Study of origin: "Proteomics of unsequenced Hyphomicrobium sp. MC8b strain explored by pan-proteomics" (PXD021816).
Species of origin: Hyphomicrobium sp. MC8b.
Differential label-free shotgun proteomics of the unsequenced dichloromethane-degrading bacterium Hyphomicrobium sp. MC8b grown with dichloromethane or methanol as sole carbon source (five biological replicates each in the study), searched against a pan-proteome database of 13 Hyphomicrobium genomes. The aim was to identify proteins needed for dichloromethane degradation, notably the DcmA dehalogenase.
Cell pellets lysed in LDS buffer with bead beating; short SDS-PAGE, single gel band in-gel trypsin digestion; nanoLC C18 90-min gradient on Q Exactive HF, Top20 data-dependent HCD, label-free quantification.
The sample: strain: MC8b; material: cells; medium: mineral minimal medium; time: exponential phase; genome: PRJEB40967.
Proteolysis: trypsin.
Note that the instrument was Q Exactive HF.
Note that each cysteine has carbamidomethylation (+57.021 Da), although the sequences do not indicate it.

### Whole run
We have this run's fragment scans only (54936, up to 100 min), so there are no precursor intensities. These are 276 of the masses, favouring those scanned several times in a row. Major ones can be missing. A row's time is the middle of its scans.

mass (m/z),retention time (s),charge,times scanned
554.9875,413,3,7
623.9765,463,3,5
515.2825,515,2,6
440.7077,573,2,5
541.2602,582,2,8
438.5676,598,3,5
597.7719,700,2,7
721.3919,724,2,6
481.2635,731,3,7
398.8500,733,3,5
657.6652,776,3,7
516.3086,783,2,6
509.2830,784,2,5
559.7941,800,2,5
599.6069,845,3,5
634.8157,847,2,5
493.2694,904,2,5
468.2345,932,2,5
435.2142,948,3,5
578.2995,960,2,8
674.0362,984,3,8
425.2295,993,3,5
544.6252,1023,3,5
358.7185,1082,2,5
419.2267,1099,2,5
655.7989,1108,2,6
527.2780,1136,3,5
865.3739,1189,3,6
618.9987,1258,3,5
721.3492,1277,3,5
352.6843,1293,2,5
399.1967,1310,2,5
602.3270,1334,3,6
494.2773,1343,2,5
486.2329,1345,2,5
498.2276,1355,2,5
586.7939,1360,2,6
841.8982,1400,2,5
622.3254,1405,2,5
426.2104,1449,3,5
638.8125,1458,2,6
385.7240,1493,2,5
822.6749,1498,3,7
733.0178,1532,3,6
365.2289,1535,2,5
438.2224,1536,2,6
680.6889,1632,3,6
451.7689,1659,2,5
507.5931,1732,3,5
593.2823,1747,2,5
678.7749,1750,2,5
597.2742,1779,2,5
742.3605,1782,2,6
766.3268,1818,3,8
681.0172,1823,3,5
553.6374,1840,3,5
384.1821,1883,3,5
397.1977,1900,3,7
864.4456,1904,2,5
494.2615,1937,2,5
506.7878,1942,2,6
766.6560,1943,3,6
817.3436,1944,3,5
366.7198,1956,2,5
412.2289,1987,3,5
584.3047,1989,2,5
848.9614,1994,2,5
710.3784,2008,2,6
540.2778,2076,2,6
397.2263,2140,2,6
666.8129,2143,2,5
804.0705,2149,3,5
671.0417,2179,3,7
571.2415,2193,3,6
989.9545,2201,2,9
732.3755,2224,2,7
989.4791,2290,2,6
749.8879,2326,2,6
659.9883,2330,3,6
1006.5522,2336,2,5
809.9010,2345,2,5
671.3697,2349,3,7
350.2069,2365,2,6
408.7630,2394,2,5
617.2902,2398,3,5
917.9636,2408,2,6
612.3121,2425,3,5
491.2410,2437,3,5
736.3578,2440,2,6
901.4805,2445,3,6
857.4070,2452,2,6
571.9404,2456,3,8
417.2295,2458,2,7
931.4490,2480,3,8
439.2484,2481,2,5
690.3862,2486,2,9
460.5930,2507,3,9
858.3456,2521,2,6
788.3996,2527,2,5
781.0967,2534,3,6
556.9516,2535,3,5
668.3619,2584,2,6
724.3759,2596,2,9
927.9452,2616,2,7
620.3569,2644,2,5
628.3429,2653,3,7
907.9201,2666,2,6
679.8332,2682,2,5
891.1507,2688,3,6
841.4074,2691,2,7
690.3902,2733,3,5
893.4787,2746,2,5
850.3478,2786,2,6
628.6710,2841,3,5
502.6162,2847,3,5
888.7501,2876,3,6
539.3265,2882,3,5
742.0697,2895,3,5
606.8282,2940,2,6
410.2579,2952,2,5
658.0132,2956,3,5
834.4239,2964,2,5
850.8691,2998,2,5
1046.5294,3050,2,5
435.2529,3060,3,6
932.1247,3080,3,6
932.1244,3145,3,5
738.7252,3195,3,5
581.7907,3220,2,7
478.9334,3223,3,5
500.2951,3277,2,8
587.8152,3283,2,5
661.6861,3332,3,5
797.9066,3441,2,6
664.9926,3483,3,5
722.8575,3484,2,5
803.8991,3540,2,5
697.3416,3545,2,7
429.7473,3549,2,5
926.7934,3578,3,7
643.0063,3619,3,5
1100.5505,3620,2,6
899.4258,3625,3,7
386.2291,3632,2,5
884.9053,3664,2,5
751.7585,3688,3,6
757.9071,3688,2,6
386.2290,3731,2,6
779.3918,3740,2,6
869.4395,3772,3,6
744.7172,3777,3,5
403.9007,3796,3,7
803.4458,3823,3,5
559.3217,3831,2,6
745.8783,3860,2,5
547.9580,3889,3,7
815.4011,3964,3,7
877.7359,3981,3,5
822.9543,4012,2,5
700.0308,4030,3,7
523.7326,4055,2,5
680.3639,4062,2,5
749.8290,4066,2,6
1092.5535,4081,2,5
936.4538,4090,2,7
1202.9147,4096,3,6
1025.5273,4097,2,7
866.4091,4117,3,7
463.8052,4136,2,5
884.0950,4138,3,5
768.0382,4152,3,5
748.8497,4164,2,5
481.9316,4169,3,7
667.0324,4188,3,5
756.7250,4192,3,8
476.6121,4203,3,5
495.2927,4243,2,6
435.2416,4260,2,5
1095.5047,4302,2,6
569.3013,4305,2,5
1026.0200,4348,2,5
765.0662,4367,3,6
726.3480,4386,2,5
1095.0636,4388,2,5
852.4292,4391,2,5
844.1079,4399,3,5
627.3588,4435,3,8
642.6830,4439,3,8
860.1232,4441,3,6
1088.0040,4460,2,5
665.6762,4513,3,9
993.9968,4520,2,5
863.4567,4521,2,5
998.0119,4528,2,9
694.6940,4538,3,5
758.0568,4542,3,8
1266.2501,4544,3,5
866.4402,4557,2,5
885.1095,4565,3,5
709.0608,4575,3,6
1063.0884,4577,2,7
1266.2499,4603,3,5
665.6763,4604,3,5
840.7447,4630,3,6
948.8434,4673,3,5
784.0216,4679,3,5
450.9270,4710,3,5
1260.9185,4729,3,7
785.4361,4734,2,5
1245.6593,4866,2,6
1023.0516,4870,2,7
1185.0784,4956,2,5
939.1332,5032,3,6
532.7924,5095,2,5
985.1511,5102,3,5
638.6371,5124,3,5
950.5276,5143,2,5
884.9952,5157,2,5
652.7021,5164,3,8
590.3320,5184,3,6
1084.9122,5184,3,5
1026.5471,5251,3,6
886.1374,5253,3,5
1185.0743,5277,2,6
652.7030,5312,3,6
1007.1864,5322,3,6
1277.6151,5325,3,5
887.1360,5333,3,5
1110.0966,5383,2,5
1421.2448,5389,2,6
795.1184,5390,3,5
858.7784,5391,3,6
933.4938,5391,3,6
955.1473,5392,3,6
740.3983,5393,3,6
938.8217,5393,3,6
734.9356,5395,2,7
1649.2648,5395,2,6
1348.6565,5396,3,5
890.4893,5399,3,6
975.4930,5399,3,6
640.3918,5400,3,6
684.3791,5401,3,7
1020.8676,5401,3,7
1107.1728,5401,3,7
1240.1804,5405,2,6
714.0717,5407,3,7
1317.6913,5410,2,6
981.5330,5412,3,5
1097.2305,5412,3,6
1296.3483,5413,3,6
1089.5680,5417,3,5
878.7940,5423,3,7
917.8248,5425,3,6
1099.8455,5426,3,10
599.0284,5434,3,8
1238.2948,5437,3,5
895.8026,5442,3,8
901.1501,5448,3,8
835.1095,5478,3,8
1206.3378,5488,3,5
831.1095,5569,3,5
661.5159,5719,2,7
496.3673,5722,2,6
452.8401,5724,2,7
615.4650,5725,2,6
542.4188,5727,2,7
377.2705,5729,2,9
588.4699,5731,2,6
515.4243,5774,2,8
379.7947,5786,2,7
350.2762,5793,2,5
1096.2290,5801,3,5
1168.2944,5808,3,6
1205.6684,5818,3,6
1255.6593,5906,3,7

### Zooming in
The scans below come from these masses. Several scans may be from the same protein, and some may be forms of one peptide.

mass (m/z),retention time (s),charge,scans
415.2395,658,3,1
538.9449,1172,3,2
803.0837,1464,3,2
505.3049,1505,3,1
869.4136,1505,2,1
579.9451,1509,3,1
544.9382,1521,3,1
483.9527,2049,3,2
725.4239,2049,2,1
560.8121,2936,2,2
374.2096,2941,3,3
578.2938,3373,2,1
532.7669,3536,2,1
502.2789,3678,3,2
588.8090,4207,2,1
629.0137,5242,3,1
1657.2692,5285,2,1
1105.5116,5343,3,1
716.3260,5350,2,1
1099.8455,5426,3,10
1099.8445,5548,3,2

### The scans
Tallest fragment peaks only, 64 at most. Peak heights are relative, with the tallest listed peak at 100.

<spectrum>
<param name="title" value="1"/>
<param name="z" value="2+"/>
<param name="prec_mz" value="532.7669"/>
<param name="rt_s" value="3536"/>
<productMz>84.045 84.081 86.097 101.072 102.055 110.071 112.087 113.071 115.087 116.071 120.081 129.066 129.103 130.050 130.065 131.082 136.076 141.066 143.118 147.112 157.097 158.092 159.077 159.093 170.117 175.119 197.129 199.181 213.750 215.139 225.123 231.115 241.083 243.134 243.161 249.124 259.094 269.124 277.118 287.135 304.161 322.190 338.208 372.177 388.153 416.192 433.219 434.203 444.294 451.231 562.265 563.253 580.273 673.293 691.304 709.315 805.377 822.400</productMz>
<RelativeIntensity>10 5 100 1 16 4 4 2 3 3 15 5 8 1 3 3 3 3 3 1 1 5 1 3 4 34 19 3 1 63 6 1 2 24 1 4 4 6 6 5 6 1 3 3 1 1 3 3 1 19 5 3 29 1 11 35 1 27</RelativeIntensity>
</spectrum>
Putative IDs:
  ELLEEFER 99%
From: Chaperone protein DnaJ (dnaJ, A0A1I7NT74, Hyphomicrobium facile)
Fragment annotation:
  175.119 y1
  304.161 y2
  451.231 y3
  580.273 y4
  709.315 y5
  822.400 y6
  243.134 b2
  158.092 y1-NH3
  287.135 y2-NH3
  433.219 y3-H2O
  434.203 y3-NH3
  562.265 y4-H2O
  691.304 y5-H2O
  805.377 y6-NH3
  225.123 b2-H2O
  338.208 b3-H2O
  102.055 a1
  215.139 a2
  241.083 int(EE-H2O)
  249.124 int(EF-CO)
  259.094 int(EE)
  277.118 int(EF)
  372.177 int(LEE)
  84.045 immonium E-H2O
  86.097 immonium L/I
  112.087 immonium R-NH3
  120.081 immonium F

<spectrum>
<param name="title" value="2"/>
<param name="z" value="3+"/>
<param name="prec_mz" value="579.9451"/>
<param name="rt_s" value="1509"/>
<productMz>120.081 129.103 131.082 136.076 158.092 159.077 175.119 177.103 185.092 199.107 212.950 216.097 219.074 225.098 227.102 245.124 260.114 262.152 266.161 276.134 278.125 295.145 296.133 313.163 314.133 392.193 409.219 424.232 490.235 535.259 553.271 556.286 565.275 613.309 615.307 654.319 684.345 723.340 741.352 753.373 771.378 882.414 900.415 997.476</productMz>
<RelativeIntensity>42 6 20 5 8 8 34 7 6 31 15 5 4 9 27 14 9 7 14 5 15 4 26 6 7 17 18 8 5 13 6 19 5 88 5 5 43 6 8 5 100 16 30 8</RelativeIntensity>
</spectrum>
Putative IDs:
  ASHKETSPESAGFFSR 99%
From: Chaperone protein DnaJ (dnaJ, A0A1I7NT74, Hyphomicrobium facile)
Fragment annotation:
  175.119 y1
  262.152 y2
  409.219 y3
  556.286 y4
  613.309 y5
  684.345 y6
  771.378 y7
  900.415 y8
  997.476 y9
  159.077 b2
  296.133 b3
  424.232 b4
  553.271 b5
  654.319 b6
  741.352 b7
  158.092 y1-NH3
  245.124 y2-NH3
  392.193 y3-NH3
  753.373 y7-H2O
  882.414 y8-H2O
  490.235 y9-H2O++
  278.125 b3-H2O
  535.259 b5-H2O
  723.340 b7-H2O
  131.082 a2
  185.092 int(SP)
  199.107 int(PE-CO)
  216.097 int(SAG)
  225.098 int(SH)
  227.102 int(PE)
  266.161 int(HK)
  276.134 int(AGF)
  295.145 int(FF)
  314.133 int(SPE)
  120.081 immonium F

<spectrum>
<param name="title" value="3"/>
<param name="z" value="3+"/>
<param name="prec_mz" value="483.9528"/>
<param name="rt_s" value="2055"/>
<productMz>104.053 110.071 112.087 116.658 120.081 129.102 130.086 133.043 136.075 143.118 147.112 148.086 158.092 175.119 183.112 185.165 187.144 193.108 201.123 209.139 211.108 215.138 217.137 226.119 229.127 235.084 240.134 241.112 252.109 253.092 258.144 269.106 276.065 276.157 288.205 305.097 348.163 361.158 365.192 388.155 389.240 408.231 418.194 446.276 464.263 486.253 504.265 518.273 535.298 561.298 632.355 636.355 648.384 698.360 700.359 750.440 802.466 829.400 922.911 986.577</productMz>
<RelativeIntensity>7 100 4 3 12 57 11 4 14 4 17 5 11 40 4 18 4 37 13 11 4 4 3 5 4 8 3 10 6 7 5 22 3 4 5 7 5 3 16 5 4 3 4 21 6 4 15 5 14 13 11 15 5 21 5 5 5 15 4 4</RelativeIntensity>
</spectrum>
Putative IDs:
  LNHVAIAVKDLEK 99%
From: a variant or close relative of methylmalonyl-CoA epimerase (SAMN04488557_2051, A0A1I7NG25, Hyphomicrobium facile)
Fragment annotation:
  147.112 y1
  276.157 y2
  389.240 y3
  504.265 y4
  632.355 y5
  802.466 y7
  986.577 y9
  365.192 b3
  464.263 b4
  535.298 b5
  648.384 b6
  129.102 y1-H2O
  130.086 y1-NH3
  258.144 y2-H2O
  486.253 y4-H2O
  211.108 b2-NH3
  348.163 b3-NH3
  518.273 b5-NH3
  110.071 immonium H

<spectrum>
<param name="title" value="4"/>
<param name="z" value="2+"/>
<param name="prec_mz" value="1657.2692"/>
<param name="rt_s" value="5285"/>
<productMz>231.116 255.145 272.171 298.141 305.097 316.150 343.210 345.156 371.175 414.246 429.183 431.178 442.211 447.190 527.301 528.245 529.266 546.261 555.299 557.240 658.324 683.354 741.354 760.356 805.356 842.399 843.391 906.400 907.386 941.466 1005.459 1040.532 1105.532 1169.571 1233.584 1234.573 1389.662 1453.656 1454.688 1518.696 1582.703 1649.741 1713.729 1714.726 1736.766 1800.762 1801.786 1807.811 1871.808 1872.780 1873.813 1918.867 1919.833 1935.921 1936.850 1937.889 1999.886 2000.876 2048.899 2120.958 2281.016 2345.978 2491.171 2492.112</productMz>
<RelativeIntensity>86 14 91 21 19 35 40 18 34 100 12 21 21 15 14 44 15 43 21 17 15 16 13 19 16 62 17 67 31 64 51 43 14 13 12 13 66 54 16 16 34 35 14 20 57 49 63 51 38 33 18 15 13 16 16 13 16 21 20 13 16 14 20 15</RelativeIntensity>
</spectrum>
Putative IDs:
  VMVSEIDPICALQAAMEGYEVVTM(+15.99)EDAAPR isolated at M+2 80%
  VMVSEIDPICALQ(+0.98)AAMEGYEVVTM(+15.99)EDAAPR isolated at M+1 5%
Deamidation and a 13C precursor both add about 1 Da.
Fragment annotation (best match):
  272.171 y2
  343.210 y3
  414.246 y4
  529.266 y5
  658.324 y6
  805.356 y7
  906.400 y8
  1005.459 y9
  1233.584 y11
  1453.656 y13
  1582.703 y14
  1713.729 y15
  231.116 b2
  546.261 b5
  255.145 y2-NH3
  741.354 y7-CH4SO
  842.399 y8-CH4SO
  941.466 y9-CH4SO
  1040.532 y10-CH4SO
  1389.662 y13-CH4SO
  1649.741 y15-CH4SO
  528.245 b5-H2O
  298.141 int(VSE-H2O)
  316.150 int(VSE)
  345.156 int(ICA)
  371.175 int(PIC)
  442.211 int(PICA)
  447.190 int(MVSE)
  555.299 int(PICAL)
  683.354 int(PICALQ)
  1714.726 y15 isotope

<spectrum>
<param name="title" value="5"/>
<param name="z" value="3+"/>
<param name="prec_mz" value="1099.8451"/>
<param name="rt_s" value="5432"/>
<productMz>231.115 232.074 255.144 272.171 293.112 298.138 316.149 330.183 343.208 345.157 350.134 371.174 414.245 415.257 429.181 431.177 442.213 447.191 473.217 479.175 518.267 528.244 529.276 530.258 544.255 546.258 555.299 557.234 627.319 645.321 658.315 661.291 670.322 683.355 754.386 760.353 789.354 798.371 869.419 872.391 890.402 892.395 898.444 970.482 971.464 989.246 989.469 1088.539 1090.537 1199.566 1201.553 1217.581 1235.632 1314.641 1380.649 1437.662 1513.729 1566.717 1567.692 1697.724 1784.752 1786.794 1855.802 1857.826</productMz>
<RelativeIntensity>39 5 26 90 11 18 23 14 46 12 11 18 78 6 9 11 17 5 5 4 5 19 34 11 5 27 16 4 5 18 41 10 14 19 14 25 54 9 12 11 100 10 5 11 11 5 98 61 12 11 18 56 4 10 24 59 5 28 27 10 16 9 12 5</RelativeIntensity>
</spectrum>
Putative IDs:
  VMVSEIDPICALQ(+0.98)AAMEGYEVVTMEDAAPR isolated at M+1 65%
  VMVSEIDPICALQAAMEGYEVVTMEDAAPR isolated at M+2 20%
Deamidation and a 13C precursor both add about 1 Da.
Fragment annotation (best match):
  272.171 y2
  343.208 y3
  414.245 y4
  529.276 y5
  658.315 y6
  789.354 y7
  890.402 y8
  989.469 y9
  1088.539 y10
  1217.581 y11
  1380.649 y12
  1437.662 y13
  1566.717 y14
  231.115 b2
  330.183 b3
  546.258 b5
  255.144 y2-NH3
  872.391 y8-H2O
  971.464 y9-H2O
  1199.566 y11-H2O
  528.244 b5-H2O
  232.074 int(CA)
  293.112 int(YE)
  298.138 int(VSE-H2O)
  316.149 int(VSE)
  345.157 int(ICA)
  350.134 int(EGY)
  371.174 int(PIC)
  442.213 int(PICA)
  447.191 int(MVSE)
  479.175 int(EGYE)

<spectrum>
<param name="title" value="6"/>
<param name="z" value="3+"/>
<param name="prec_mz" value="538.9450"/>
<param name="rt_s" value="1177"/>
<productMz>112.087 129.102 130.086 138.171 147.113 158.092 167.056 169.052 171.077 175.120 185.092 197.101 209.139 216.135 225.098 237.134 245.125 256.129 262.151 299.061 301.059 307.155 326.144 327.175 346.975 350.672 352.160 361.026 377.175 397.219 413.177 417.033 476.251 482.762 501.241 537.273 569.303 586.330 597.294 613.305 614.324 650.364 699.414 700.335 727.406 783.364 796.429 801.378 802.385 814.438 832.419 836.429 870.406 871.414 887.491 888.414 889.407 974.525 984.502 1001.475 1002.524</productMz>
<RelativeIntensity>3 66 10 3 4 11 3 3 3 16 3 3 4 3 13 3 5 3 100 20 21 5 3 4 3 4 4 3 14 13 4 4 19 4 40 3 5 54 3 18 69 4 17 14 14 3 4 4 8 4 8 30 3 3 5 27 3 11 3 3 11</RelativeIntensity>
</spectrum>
Putative IDs:
  RGE(+14.02)SGLISTSHVDSR 40%
  R(+14.02)GESGLISTSHVDSR 20%
  R(+14.02)GESGIISTSHVDSR 20%
From: Mucoidy inhibitor A (HYPDE_35633, N0B6Z3, Hyphomicrobium denitrificans), if the peptide is right
Fragment annotation (best match):
  175.120 y1
  262.151 y2
  377.175 y3
  476.251 y4
  613.305 y5
  307.155 y5++
  700.335 y6
  350.672 y6++
  801.378 y7
  888.414 y8
  501.241 b5
  614.324 b6
  727.406 b7
  814.438 b8
  1002.524 b10
  158.092 y1-NH3
  245.125 y2-NH3
  783.364 y7-H2O
  870.406 y8-H2O
  197.101 b2-NH3
  597.294 b6-NH3
  796.429 b8-H2O
  984.502 b10-H2O
  586.330 a6
  699.414 a7
  974.525 a10
  209.139 int(HV-CO)
  225.098 int(SH)
  237.134 int(HV)
  326.144 int(TSH)
  352.160 int(HVD)
  413.177 int(STSH)
  112.087 immonium R-NH3
  871.414 y8-H2O isotope

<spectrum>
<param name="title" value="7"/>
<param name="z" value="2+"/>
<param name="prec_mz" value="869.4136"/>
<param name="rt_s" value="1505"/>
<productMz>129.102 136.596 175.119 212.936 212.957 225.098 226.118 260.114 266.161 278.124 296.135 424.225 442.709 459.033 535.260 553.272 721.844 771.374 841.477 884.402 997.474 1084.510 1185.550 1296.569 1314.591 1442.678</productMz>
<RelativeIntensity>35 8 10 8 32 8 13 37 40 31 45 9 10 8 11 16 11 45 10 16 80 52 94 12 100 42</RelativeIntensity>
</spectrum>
The same neutral mass as scan 2, in a different charge state and at about the same time. Shared peaks include that scan's b3, b4, b5, y1, y7 and y9.
Putative IDs:
  ASHKETSPESAGFFSR 90%
From: Chaperone protein DnaJ (dnaJ, A0A1I7NT74, Hyphomicrobium facile)
Fragment annotation:
  175.119 y1
  771.374 y7
  997.474 y9
  1084.510 y10
  1185.550 y11
  1314.591 y12
  1442.678 y13
  721.844 y13++
  296.135 b3
  424.225 b4
  553.272 b5
  1296.569 y12-H2O
  278.124 b3-H2O
  535.260 b5-H2O
  225.098 int(SH)
  266.161 int(HK)

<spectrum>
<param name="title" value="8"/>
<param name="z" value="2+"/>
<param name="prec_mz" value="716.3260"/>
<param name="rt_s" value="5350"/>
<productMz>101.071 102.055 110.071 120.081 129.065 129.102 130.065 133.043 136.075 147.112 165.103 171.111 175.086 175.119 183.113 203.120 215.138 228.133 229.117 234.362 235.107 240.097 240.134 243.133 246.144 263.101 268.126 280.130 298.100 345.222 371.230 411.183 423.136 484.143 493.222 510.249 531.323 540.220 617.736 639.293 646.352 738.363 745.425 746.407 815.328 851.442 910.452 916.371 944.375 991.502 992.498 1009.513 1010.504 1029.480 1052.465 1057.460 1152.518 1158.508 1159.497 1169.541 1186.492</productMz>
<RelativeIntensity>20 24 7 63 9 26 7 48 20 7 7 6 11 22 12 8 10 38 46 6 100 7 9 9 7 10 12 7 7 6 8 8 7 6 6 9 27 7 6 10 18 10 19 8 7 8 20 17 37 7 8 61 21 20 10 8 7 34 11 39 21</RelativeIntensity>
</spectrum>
Putative IDs:
  DFCGTLVELEQV, carrying a sodium ion in place of a proton (+21.982 Da) at an undetermined site 90%
From: methylmalonyl-CoA epimerase (SAMN04488557_2051, A0A1I7NG25, Hyphomicrobium facile)
Fragment annotation:
  246.144 y2
  639.293 y5
  738.363 y6
  851.442 y7
  1009.513 y9
  1169.541 y10
  263.101 b2
  423.136 b3
  944.375 b8
  1057.460 b9
  1186.492 b10
  228.133 y2-H2O
  229.117 y2-NH3
  991.502 y9-H2O
  992.498 y9-NH3
  1152.518 y10-NH3
  235.107 a2
  1158.508 a10
  215.138 int(TL)
  243.133 int(LE)
  371.230 int(GTLV)
  493.222 int(VE(+21.98)LE)
  101.071 immonium Q
  102.055 immonium E
  120.081 immonium F
  133.043 immonium C(cam)

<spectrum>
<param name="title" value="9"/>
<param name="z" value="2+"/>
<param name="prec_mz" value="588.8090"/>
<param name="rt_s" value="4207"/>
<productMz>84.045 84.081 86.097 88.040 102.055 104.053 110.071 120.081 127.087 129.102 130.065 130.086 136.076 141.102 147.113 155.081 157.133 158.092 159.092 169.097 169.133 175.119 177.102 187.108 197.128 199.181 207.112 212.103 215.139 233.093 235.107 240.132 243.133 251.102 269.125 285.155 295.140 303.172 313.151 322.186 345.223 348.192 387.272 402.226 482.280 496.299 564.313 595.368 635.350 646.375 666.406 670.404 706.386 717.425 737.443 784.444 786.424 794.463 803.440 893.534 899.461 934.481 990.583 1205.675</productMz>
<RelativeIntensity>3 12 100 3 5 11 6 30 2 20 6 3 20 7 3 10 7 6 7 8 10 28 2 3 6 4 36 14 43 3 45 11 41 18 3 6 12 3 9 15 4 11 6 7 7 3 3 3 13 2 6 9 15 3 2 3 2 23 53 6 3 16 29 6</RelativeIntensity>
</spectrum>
Putative IDs:
  IEMPAAIEFR 99%
From: Long-chain acyl-CoA synthetase (SAMN04488557_4117, A0A1I7NWR4, Hyphomicrobium facile)
Fragment annotation:
  175.119 y1
  322.186 y2
  564.313 y4
  635.350 y5
  706.386 y6
  803.440 y7
  402.226 y7++
  934.481 y8
  243.133 b2
  158.092 y1-NH3
  215.139 a2
  141.102 int(PA-CO)
  169.097 int(PA)
  240.132 int(PAA)
  84.045 immonium E-H2O
  86.097 immonium L/I
  102.055 immonium E
  104.053 immonium M
  120.081 immonium F

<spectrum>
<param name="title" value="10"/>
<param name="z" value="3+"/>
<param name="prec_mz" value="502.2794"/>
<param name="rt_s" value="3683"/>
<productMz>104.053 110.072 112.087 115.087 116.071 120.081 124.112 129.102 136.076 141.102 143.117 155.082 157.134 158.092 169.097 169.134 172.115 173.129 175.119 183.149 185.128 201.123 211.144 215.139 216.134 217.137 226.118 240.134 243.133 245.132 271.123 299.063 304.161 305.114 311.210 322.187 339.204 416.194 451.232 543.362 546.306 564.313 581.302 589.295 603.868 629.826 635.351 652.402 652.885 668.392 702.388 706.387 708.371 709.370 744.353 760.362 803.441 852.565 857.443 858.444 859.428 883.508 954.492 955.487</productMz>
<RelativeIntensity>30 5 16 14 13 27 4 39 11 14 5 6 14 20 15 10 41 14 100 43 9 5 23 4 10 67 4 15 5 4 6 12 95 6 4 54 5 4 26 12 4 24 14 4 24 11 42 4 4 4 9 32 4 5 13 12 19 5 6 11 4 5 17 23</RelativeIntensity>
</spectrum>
Compared with scan 9, the neutral mass is about 328.21 Da heavier. The peaks in common include that scan's y1, y2, y4, y5, y6 and y7.
Putative IDs:
  ISKIEMPAAIEFR 99%
From: Long-chain acyl-CoA synthetase (SAMN04488557_4117, A0A1I7NWR4, Hyphomicrobium facile)
Fragment annotation:
  175.119 y1
  322.187 y2
  451.232 y3
  226.118 y3++
  564.313 y4
  635.351 y5
  706.387 y6
  803.441 y7
  201.123 b2
  702.388 b6
  158.092 y1-NH3
  546.306 y4-H2O
  311.210 b3-H2O
  173.129 a2
  240.134 int(PAA)
  104.053 immonium M
  112.087 immonium R-NH3
  120.081 immonium F

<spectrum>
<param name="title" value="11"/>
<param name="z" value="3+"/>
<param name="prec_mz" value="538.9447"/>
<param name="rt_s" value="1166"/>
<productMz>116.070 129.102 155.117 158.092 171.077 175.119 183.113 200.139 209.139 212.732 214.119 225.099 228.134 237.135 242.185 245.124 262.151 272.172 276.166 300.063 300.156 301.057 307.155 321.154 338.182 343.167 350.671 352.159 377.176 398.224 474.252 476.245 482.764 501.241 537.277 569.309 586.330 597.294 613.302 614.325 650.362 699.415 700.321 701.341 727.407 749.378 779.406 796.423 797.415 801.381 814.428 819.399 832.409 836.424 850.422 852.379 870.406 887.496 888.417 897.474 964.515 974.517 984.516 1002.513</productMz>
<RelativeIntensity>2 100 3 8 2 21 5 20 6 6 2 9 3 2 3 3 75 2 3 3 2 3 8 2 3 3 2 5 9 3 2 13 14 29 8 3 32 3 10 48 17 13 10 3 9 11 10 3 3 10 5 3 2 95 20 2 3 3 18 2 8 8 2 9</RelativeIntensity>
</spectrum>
Putative IDs:
  RGE(+14.02)SGLISTSHVDSR 30%
  RGE(+14.02)SGIISTSHVDSR 30%
  R(+14.02)GESGLISTSHVDSR 20%
From: Mucoidy inhibitor A (HYPDE_35633, N0B6Z3, Hyphomicrobium denitrificans)
Fragment annotation (best match):
  175.119 y1
  262.151 y2
  377.176 y3
  476.245 y4
  613.302 y5
  307.155 y5++
  350.671 y6++
  801.381 y7
  888.417 y8
  701.341 y13++
  501.241 b5
  614.325 b6
  727.407 b7
  814.428 b8
  1002.513 b10
  158.092 y1-NH3
  245.124 y2-NH3
  870.406 y8-H2O
  597.294 b6-NH3
  796.423 b8-H2O
  797.415 b8-NH3
  897.474 b9-H2O
  984.516 b10-H2O
  586.330 a6
  699.415 a7
  974.517 a10
  352.159 int(HVD)

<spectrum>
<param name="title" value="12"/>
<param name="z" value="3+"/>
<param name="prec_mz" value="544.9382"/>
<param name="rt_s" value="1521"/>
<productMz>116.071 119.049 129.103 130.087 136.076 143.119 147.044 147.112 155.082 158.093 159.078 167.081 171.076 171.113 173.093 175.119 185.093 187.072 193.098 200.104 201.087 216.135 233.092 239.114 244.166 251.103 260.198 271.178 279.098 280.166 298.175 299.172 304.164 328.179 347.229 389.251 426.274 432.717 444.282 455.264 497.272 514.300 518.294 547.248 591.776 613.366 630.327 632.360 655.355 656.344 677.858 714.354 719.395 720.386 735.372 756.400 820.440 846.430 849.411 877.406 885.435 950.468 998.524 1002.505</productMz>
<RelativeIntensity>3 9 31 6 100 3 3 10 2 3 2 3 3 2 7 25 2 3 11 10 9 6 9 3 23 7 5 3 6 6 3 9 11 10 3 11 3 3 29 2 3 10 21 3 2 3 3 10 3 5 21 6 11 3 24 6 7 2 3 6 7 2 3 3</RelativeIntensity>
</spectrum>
Putative IDs:
  YDAERIETHETLR 99%
From: Thymidylate kinase (tmk, N0B6A0, Hyphomicrobium denitrificans)
Fragment annotation:
  175.119 y1
  389.251 y3
  518.294 y4
  655.355 y5
  328.179 y5++
  756.400 y6
  885.435 y7
  998.524 y8
  677.858 y11++
  735.372 y12++
  279.098 b2
  877.406 b7
  158.093 y1-NH3
  271.178 y2-NH3
  251.103 a2
  849.411 a7
  159.078 int(DA-CO)
  173.093 int(AE-CO)
  187.072 int(DA)
  201.087 int(AE)
  239.114 int(TH)
  136.076 immonium Y

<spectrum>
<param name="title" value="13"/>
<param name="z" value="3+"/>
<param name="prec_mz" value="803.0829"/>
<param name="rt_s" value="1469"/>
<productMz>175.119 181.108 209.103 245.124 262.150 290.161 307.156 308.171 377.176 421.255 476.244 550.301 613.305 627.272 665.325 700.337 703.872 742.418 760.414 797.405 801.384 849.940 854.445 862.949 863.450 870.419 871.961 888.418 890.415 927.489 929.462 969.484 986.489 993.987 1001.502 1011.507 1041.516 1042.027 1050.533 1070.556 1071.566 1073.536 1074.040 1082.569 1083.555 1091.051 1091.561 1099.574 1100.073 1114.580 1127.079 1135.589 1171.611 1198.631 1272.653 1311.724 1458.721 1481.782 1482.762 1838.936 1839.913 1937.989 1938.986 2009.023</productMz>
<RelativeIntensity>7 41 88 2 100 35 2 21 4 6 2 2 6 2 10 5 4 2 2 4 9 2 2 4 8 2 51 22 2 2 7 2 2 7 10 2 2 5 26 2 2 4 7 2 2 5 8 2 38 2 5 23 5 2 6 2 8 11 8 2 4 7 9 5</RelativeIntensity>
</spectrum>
Putative IDs:
  HAVLEEKRGESGLISTSHVDSR 50%
  HAVLEEKRGESGIISTSHVDSR 50%
These differ only by I and L, which have the same mass.
From: Mucoidy inhibitor A (HYPDE_35633, N0B6Z3, Hyphomicrobium denitrificans)
Fragment annotation (best match):
  175.119 y1
  262.150 y2
  377.176 y3
  476.244 y4
  613.305 y5
  307.156 y5++
  700.337 y6
  801.384 y7
  888.418 y8
  1001.502 y9
  1114.580 y10
  1171.611 y11
  929.462 y17++
  993.987 y18++
  1050.533 y19++
  1100.073 y20++
  1135.589 y21++
  209.103 b2
  308.171 b3
  421.255 b4
  550.301 b5
  703.872 b13++
  760.414 b14++
  854.445 b16++
  1073.536 b20++
  245.124 y2-NH3
  1839.913 y17-H2O
  1042.027 y19-NH3++
  1091.051 y20-H2O++
  1091.561 y20-NH3++
  1127.079 y21-NH3++
  290.161 b3-H2O
  181.108 a2
  797.405 p-NH3+++
  1074.040 b20++ isotope

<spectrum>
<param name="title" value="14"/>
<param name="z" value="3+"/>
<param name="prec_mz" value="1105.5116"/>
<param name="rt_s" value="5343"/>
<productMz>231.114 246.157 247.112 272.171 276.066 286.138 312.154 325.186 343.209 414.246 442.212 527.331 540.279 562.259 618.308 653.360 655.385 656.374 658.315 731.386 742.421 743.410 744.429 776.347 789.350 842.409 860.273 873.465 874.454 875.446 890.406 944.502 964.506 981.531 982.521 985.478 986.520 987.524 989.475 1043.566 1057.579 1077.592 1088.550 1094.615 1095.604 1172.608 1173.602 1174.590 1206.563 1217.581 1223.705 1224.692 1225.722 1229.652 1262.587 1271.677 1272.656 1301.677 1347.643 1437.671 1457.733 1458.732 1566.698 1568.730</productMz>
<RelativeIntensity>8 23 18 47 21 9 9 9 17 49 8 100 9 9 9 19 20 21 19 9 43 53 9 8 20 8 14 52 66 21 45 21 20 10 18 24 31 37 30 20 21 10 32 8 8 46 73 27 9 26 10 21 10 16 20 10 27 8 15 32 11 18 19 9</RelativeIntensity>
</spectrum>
Putative IDs:
  VM(+15.99)VSEIDPICALQ(+0.98)AAMEGYEVVTMEDAAPR isolated at M+2 75%
  VM(+15.99)VSEIDPICALQAAMEGYEVVTMEDAAPR isolated at M+3 15%
Deamidation and a 13C precursor both add about 1 Da.
Fragment annotation (best match):
  272.171 y2
  343.209 y3
  414.246 y4
  658.315 y6
  789.350 y7
  890.406 y8
  989.475 y9
  1088.550 y10
  1217.581 y11
  1437.671 y13
  1566.698 y14
  247.112 b2
  562.259 b5
  442.212 int(PICA)

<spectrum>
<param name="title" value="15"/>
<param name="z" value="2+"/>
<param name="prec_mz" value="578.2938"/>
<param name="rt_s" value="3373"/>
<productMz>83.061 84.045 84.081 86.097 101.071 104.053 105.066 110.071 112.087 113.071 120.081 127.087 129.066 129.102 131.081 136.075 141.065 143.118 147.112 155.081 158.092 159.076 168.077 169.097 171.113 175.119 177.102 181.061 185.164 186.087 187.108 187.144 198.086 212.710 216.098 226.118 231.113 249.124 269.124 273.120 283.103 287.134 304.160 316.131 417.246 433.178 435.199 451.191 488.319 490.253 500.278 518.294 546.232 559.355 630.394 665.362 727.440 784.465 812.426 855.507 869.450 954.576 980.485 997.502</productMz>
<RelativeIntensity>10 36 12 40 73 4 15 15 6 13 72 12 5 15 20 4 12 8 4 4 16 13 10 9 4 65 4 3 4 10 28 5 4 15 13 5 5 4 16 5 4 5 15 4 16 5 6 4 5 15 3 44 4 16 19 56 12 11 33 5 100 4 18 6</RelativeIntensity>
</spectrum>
Putative IDs:
  ASQGFFTIER 99%
From: Chaperone protein DnaJ (dnaJ, A0A1I7NT74, Hyphomicrobium facile)
Fragment annotation:
  175.119 y1
  304.160 y2
  417.246 y3
  518.294 y4
  665.362 y5
  812.426 y6
  869.450 y7
  997.502 y8
  159.076 b2
  287.134 b3
  158.092 y1-NH3
  500.278 y4-H2O
  980.485 y8-NH3
  490.253 y8-H2O++
  141.065 b2-H2O
  269.124 b3-H2O
  131.081 a2
  186.087 int(QG)
  198.086 int(SQ-H2O)
  216.098 int(SQ)
  231.113 int(FT-H2O)
  249.124 int(FT)
  273.120 int(SQG)
  84.045 immonium E-H2O
  86.097 immonium L/I
  101.071 immonium Q
  112.087 immonium R-NH3
  120.081 immonium F

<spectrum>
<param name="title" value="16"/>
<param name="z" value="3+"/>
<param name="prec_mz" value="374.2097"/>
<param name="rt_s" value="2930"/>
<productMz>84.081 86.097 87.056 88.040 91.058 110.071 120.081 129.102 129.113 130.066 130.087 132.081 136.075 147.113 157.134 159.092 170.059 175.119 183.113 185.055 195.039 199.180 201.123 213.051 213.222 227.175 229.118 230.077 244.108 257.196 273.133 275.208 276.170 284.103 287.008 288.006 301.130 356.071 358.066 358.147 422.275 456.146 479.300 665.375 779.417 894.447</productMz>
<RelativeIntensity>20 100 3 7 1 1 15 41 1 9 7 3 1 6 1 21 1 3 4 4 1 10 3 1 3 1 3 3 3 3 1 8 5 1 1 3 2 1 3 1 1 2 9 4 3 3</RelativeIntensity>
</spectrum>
Putative IDs:
  LLDNWGFKK 99%
Fragment annotation:
  147.113 y1
  275.208 y2
  422.275 y3
  479.300 y4
  665.375 y5
  779.417 y6
  894.447 y7
  227.175 b2
  129.102 y1-H2O
  130.087 y1-NH3
  257.196 y2-H2O
  199.180 a2
  201.123 int(LD-CO)
  229.118 int(LD)
  230.077 int(DN)
  244.108 int(WG)
  273.133 int(NW-CO)
  276.170 int(FK)
  301.130 int(NW)
  84.081 immonium K-NH3
  86.097 immonium L/I
  87.056 immonium N
  88.040 immonium D
  120.081 immonium F
  159.092 immonium W

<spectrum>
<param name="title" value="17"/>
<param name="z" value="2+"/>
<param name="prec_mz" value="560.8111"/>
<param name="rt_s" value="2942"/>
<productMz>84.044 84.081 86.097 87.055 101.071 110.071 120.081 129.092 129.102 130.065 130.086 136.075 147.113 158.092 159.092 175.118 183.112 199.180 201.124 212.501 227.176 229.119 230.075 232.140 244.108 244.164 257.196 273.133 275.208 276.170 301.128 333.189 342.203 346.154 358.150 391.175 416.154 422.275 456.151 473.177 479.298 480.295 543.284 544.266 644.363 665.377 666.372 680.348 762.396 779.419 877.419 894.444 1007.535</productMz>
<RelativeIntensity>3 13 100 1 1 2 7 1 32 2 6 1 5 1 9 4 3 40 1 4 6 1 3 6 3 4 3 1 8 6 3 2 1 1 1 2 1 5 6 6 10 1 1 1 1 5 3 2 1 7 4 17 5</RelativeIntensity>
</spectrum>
The same neutral mass as scan 16, in a different charge state and at about the same time. The peaks in common include scan 16's b2, y1, y2, y3, y4, y5, y6 and y7.
Putative IDs:
  LLDNWGFKK 99%
Fragment annotation:
  147.113 y1
  275.208 y2
  422.275 y3
  479.298 y4
  665.377 y5
  333.189 y5++
  779.419 y6
  894.444 y7
  1007.535 y8
  227.176 b2
  342.203 b3
  129.102 y1-H2O
  130.086 y1-NH3
  257.196 y2-H2O
  762.396 y6-NH3
  877.419 y7-NH3
  199.180 a2
  201.124 int(LD-CO)
  229.119 int(LD)
  230.075 int(DN)
  244.108 int(WG)
  273.133 int(NW-CO)
  276.170 int(FK)
  301.128 int(NW)
  358.150 int(NWG)
  391.175 int(WGF)
  416.154 int(DNW)
  473.177 int(DNWG)
  84.081 immonium K-NH3
  86.097 immonium L/I
  87.055 immonium N
  120.081 immonium F
  159.092 immonium W

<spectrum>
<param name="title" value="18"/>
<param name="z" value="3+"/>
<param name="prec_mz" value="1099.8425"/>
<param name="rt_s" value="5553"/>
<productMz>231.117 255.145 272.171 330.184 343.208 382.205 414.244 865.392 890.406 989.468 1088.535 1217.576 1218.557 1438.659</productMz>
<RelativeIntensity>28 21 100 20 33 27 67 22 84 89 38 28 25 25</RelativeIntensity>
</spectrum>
Putative IDs:
  VMVSEIDPICALQ(+0.98)AAMEGYEVVTMEDAAPR isolated at M+1 55%
  VMVSEIDPICALQAAMEGYEVVTMEDAAPR isolated at M+2 35%
Deamidation and a 13C precursor both add about 1 Da.
Fragment annotation (best match):
  272.171 y2
  343.208 y3
  414.244 y4
  890.406 y8
  989.468 y9
  1088.535 y10
  1217.576 y11
  231.117 b2
  330.184 b3
  255.145 y2-NH3

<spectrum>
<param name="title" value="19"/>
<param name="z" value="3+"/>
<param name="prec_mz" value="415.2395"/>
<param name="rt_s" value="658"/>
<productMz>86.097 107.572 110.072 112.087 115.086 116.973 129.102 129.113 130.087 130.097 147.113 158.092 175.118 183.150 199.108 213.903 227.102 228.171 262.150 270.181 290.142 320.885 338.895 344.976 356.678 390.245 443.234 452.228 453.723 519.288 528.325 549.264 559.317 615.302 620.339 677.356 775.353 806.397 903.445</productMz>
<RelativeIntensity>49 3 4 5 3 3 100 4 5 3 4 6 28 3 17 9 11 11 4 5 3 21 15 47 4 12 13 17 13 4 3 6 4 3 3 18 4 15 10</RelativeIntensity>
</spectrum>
Putative IDs:
  VKIPEGTESRK 99%
From: Chaperone protein DnaJ (dnaJ, A0A1I7NT74, Hyphomicrobium facile)
Fragment annotation:
  147.113 y1
  390.245 y3
  519.288 y4
  620.339 y5
  677.356 y6
  806.397 y7
  903.445 y8
  452.228 y8++
  228.171 b2
  129.102 y1-H2O
  130.087 y1-NH3
  86.097 immonium L/I
  112.087 immonium R-NH3
  129.113 immonium R

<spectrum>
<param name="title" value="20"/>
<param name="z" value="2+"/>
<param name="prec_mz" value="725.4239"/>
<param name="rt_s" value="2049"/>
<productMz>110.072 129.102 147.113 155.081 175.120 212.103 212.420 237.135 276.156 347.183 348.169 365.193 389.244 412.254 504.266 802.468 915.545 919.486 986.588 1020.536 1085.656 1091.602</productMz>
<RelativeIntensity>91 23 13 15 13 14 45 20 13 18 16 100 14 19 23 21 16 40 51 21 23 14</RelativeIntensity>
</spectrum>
Same neutral mass as scan 3, in a different charge state and at about the same time. The peaks in common include that scan's b3, y1, y2, y3, y4, y7 and y9.
Putative IDs:
  LNHVAIAVKDLEK 99%
From: a variant or close relative of methylmalonyl-CoA epimerase (SAMN04488557_2051, A0A1I7NG25, Hyphomicrobium facile)
Fragment annotation:
  147.113 y1
  276.156 y2
  389.244 y3
  504.266 y4
  802.468 y7
  915.545 y8
  986.588 y9
  1085.656 y10
  365.193 b3
  129.102 y1-H2O
  347.183 b3-H2O
  348.169 b3-NH3
  237.135 int(HV)
  110.072 immonium H

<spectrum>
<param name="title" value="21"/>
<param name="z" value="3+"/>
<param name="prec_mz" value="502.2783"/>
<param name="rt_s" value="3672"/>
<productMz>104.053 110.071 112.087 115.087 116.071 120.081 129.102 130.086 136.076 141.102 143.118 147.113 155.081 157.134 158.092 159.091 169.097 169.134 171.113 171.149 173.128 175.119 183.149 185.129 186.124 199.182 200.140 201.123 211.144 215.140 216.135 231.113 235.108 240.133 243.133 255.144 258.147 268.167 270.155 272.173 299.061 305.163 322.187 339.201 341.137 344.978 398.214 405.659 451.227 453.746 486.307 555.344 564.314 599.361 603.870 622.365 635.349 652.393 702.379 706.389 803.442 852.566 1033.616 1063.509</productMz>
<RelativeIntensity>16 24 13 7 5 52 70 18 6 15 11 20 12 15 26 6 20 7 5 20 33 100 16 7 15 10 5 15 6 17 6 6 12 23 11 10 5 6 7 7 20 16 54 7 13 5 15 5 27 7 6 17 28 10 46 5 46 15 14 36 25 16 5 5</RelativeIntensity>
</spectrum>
The same precursor as scan 10 and at about the same time. Recurring here: scan 10's b6, y1, y2, y3, y4, y5, y6 and y7.
Putative IDs:
  ISKIEMPAAIEFR 99%
From: Long-chain acyl-CoA synthetase (SAMN04488557_4117, A0A1I7NWR4, Hyphomicrobium facile)
Fragment annotation:
  175.119 y1
  322.187 y2
  451.227 y3
  564.314 y4
  635.349 y5
  706.389 y6
  803.442 y7
  1063.509 y9
  201.123 b2
  702.379 b6
  158.092 y1-NH3
  305.163 y2-NH3
  173.128 a2
  141.102 int(PA-CO)
  157.134 int(AI-CO)
  169.097 int(PA)
  185.129 int(AI)
  215.140 int(IE-CO)
  216.135 int(SK)
  240.133 int(PAA)
  243.133 int(IE)
  104.053 immonium M
  112.087 immonium R-NH3
  120.081 immonium F

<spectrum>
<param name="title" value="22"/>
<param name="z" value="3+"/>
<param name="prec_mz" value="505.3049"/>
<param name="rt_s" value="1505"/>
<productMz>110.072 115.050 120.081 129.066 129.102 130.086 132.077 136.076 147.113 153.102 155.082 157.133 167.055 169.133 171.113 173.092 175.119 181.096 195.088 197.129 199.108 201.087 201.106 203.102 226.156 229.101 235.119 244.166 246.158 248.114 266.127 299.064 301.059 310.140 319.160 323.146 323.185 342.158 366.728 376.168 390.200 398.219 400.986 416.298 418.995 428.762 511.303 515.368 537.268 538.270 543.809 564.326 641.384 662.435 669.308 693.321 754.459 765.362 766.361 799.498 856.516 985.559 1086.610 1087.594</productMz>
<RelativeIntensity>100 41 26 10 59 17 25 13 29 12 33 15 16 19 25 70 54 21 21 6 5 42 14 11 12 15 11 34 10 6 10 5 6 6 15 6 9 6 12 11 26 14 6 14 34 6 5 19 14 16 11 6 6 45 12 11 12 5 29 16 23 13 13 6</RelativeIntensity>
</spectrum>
Putative IDs:
  IGAHGKPVLFLHPK 90%
From: methylmalonyl-CoA epimerase (SAMN04488557_2051, A0A1I7NG25, Hyphomicrobium facile)
Fragment annotation:
  147.113 y1
  244.166 y2
  641.384 y5
  754.459 y6
  171.113 b2
  564.326 b6
  129.102 y1-H2O
  130.086 y1-NH3
  226.156 y2-H2O
  153.102 b2-H2O
  266.127 int(GAH)
  323.146 int(GAHG)
  323.185 int(HGK)
  398.219 int(FLH)
  511.303 int(LFLH)
  110.072 immonium H
  120.081 immonium F

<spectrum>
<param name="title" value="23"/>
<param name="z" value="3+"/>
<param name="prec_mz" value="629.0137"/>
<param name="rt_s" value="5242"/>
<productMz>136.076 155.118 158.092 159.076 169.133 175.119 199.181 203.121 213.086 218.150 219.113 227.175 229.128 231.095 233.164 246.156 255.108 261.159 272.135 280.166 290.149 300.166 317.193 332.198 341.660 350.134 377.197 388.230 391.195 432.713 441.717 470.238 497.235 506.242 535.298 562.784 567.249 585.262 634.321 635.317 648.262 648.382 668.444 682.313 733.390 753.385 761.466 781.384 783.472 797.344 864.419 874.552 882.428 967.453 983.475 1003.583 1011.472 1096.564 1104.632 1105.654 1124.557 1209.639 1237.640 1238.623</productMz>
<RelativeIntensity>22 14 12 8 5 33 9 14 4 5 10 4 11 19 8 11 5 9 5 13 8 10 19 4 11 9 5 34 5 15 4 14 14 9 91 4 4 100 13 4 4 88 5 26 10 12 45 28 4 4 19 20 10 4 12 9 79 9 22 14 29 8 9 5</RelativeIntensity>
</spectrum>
Putative IDs:
  DRPTDPVTELLLFAAAR 99%
From: Thymidylate kinase (tmk, N0B6A0, Hyphomicrobium denitrificans)
Fragment annotation:
  175.119 y1
  246.156 y2
  317.193 y3
  388.230 y4
  535.298 y5
  648.382 y6
  761.466 y7
  874.552 y8
  1003.583 y9
  1104.632 y10
  272.135 b2
  470.238 b4
  585.262 b5
  682.313 b6
  341.660 b6++
  781.384 b7
  391.195 b7++
  882.428 b8
  441.717 b8++
  1011.472 b9
  506.242 b9++
  1124.557 b10
  562.784 b10++
  1237.640 b11
  158.092 y1-NH3
  229.128 y2-NH3
  300.166 y3-NH3
  255.108 b2-NH3
  567.249 b5-H2O
  864.419 b8-H2O
  432.713 b8-H2O++
  497.235 b9-H2O++
  753.385 a7
  983.475 a9
  1096.564 a10
  1209.639 a11
  199.181 int(LL-CO)
  213.086 int(DP)
  219.113 int(FA)
  227.175 int(LL)
  231.095 int(TE)
  233.164 int(LF-CO)
  261.159 int(LF)
  290.149 int(FAA)
  332.198 int(LFA)

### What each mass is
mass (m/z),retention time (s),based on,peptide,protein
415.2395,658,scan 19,VKIPEGTESRK,dnaJ
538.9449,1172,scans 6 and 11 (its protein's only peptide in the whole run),RGE(+14.02)SGLISTSHVDSR (only a guess),"Mucoidy inhibitor A (N0B6Z3), if the peptide is right (rests on one peptide)"
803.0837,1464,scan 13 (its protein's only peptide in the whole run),HAVLEEKRGESGLISTSHVDSR (I or L uncertain),Mucoidy inhibitor A (N0B6Z3) (rests on one peptide)
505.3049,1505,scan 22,IGAHGKPVLFLHPK,methylmalonyl-CoA epimerase (A0A1I7NG25)
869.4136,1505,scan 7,ASHKETSPESAGFFSR,dnaJ
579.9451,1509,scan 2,ASHKETSPESAGFFSR,dnaJ
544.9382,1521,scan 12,YDAERIETHETLR,tmk
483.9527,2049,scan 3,LNHVAIAVKDLEK,a variant or close relative of methylmalonyl-CoA epimerase (A0A1I7NG25)
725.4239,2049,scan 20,LNHVAIAVKDLEK,a variant or close relative of methylmalonyl-CoA epimerase (A0A1I7NG25)
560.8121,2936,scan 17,LLDNWGFKK,-
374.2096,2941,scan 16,LLDNWGFKK,-
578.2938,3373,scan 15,ASQGFFTIER,dnaJ
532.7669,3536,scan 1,ELLEEFER,dnaJ
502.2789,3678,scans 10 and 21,ISKIEMPAAIEFR,Long-chain acyl-CoA synthetase (A0A1I7NWR4)
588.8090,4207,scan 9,IEMPAAIEFR,Long-chain acyl-CoA synthetase (A0A1I7NWR4)
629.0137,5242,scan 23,DRPTDPVTELLLFAAAR,tmk
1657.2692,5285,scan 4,VMVSEIDPICALQAAMEGYEVVTM(+15.99)EDAAPR isolated at M+2 (uncertain),-
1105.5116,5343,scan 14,VM(+15.99)VSEIDPICALQ(+0.98)AAMEGYEVVTMEDAAPR isolated at M+2 (uncertain),-
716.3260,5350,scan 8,"DFCGTLVELEQV and a sodium ion in place of a proton (+21.982 Da), position not fixed by the fragments",methylmalonyl-CoA epimerase (A0A1I7NG25)
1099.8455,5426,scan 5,VMVSEIDPICALQ(+0.98)AAMEGYEVVTMEDAAPR isolated at M+1 (uncertain),-
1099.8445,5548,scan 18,VMVSEIDPICALQ(+0.98)AAMEGYEVVTMEDAAPR isolated at M+1 (uncertain),-

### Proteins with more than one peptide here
- Scans 1, 2, 7, 15 and 19: 4 peptides of Chaperone protein DnaJ (dnaJ, A0A1I7NT74, Hyphomicrobium facile). These scans cover residues 183-192, 303-313 and 351-374 of its 384 residues.
- Scans 3, 8, 20 and 22: 3 peptides of methylmalonyl-CoA epimerase (SAMN04488557_2051, A0A1I7NG25, Hyphomicrobium facile) or of its close relatives.
- Scans 9, 10 and 21: 2 peptides of Long-chain acyl-CoA synthetase (SAMN04488557_4117, A0A1I7NWR4, Hyphomicrobium facile). These scans cover residues 523-535 of its 563 residues.
- Scans 11 and 13: 2 peptides of Mucoidy inhibitor A (HYPDE_35633, N0B6Z3, Hyphomicrobium denitrificans). These scans cover residues 469-490 of its 574 residues. Scan 6 may belong here too.
- Scans 12 and 23: 2 peptides of Thymidylate kinase (tmk, N0B6A0, Hyphomicrobium denitrificans). These scans cover residues 57-73 and 154-166 of its 209 residues.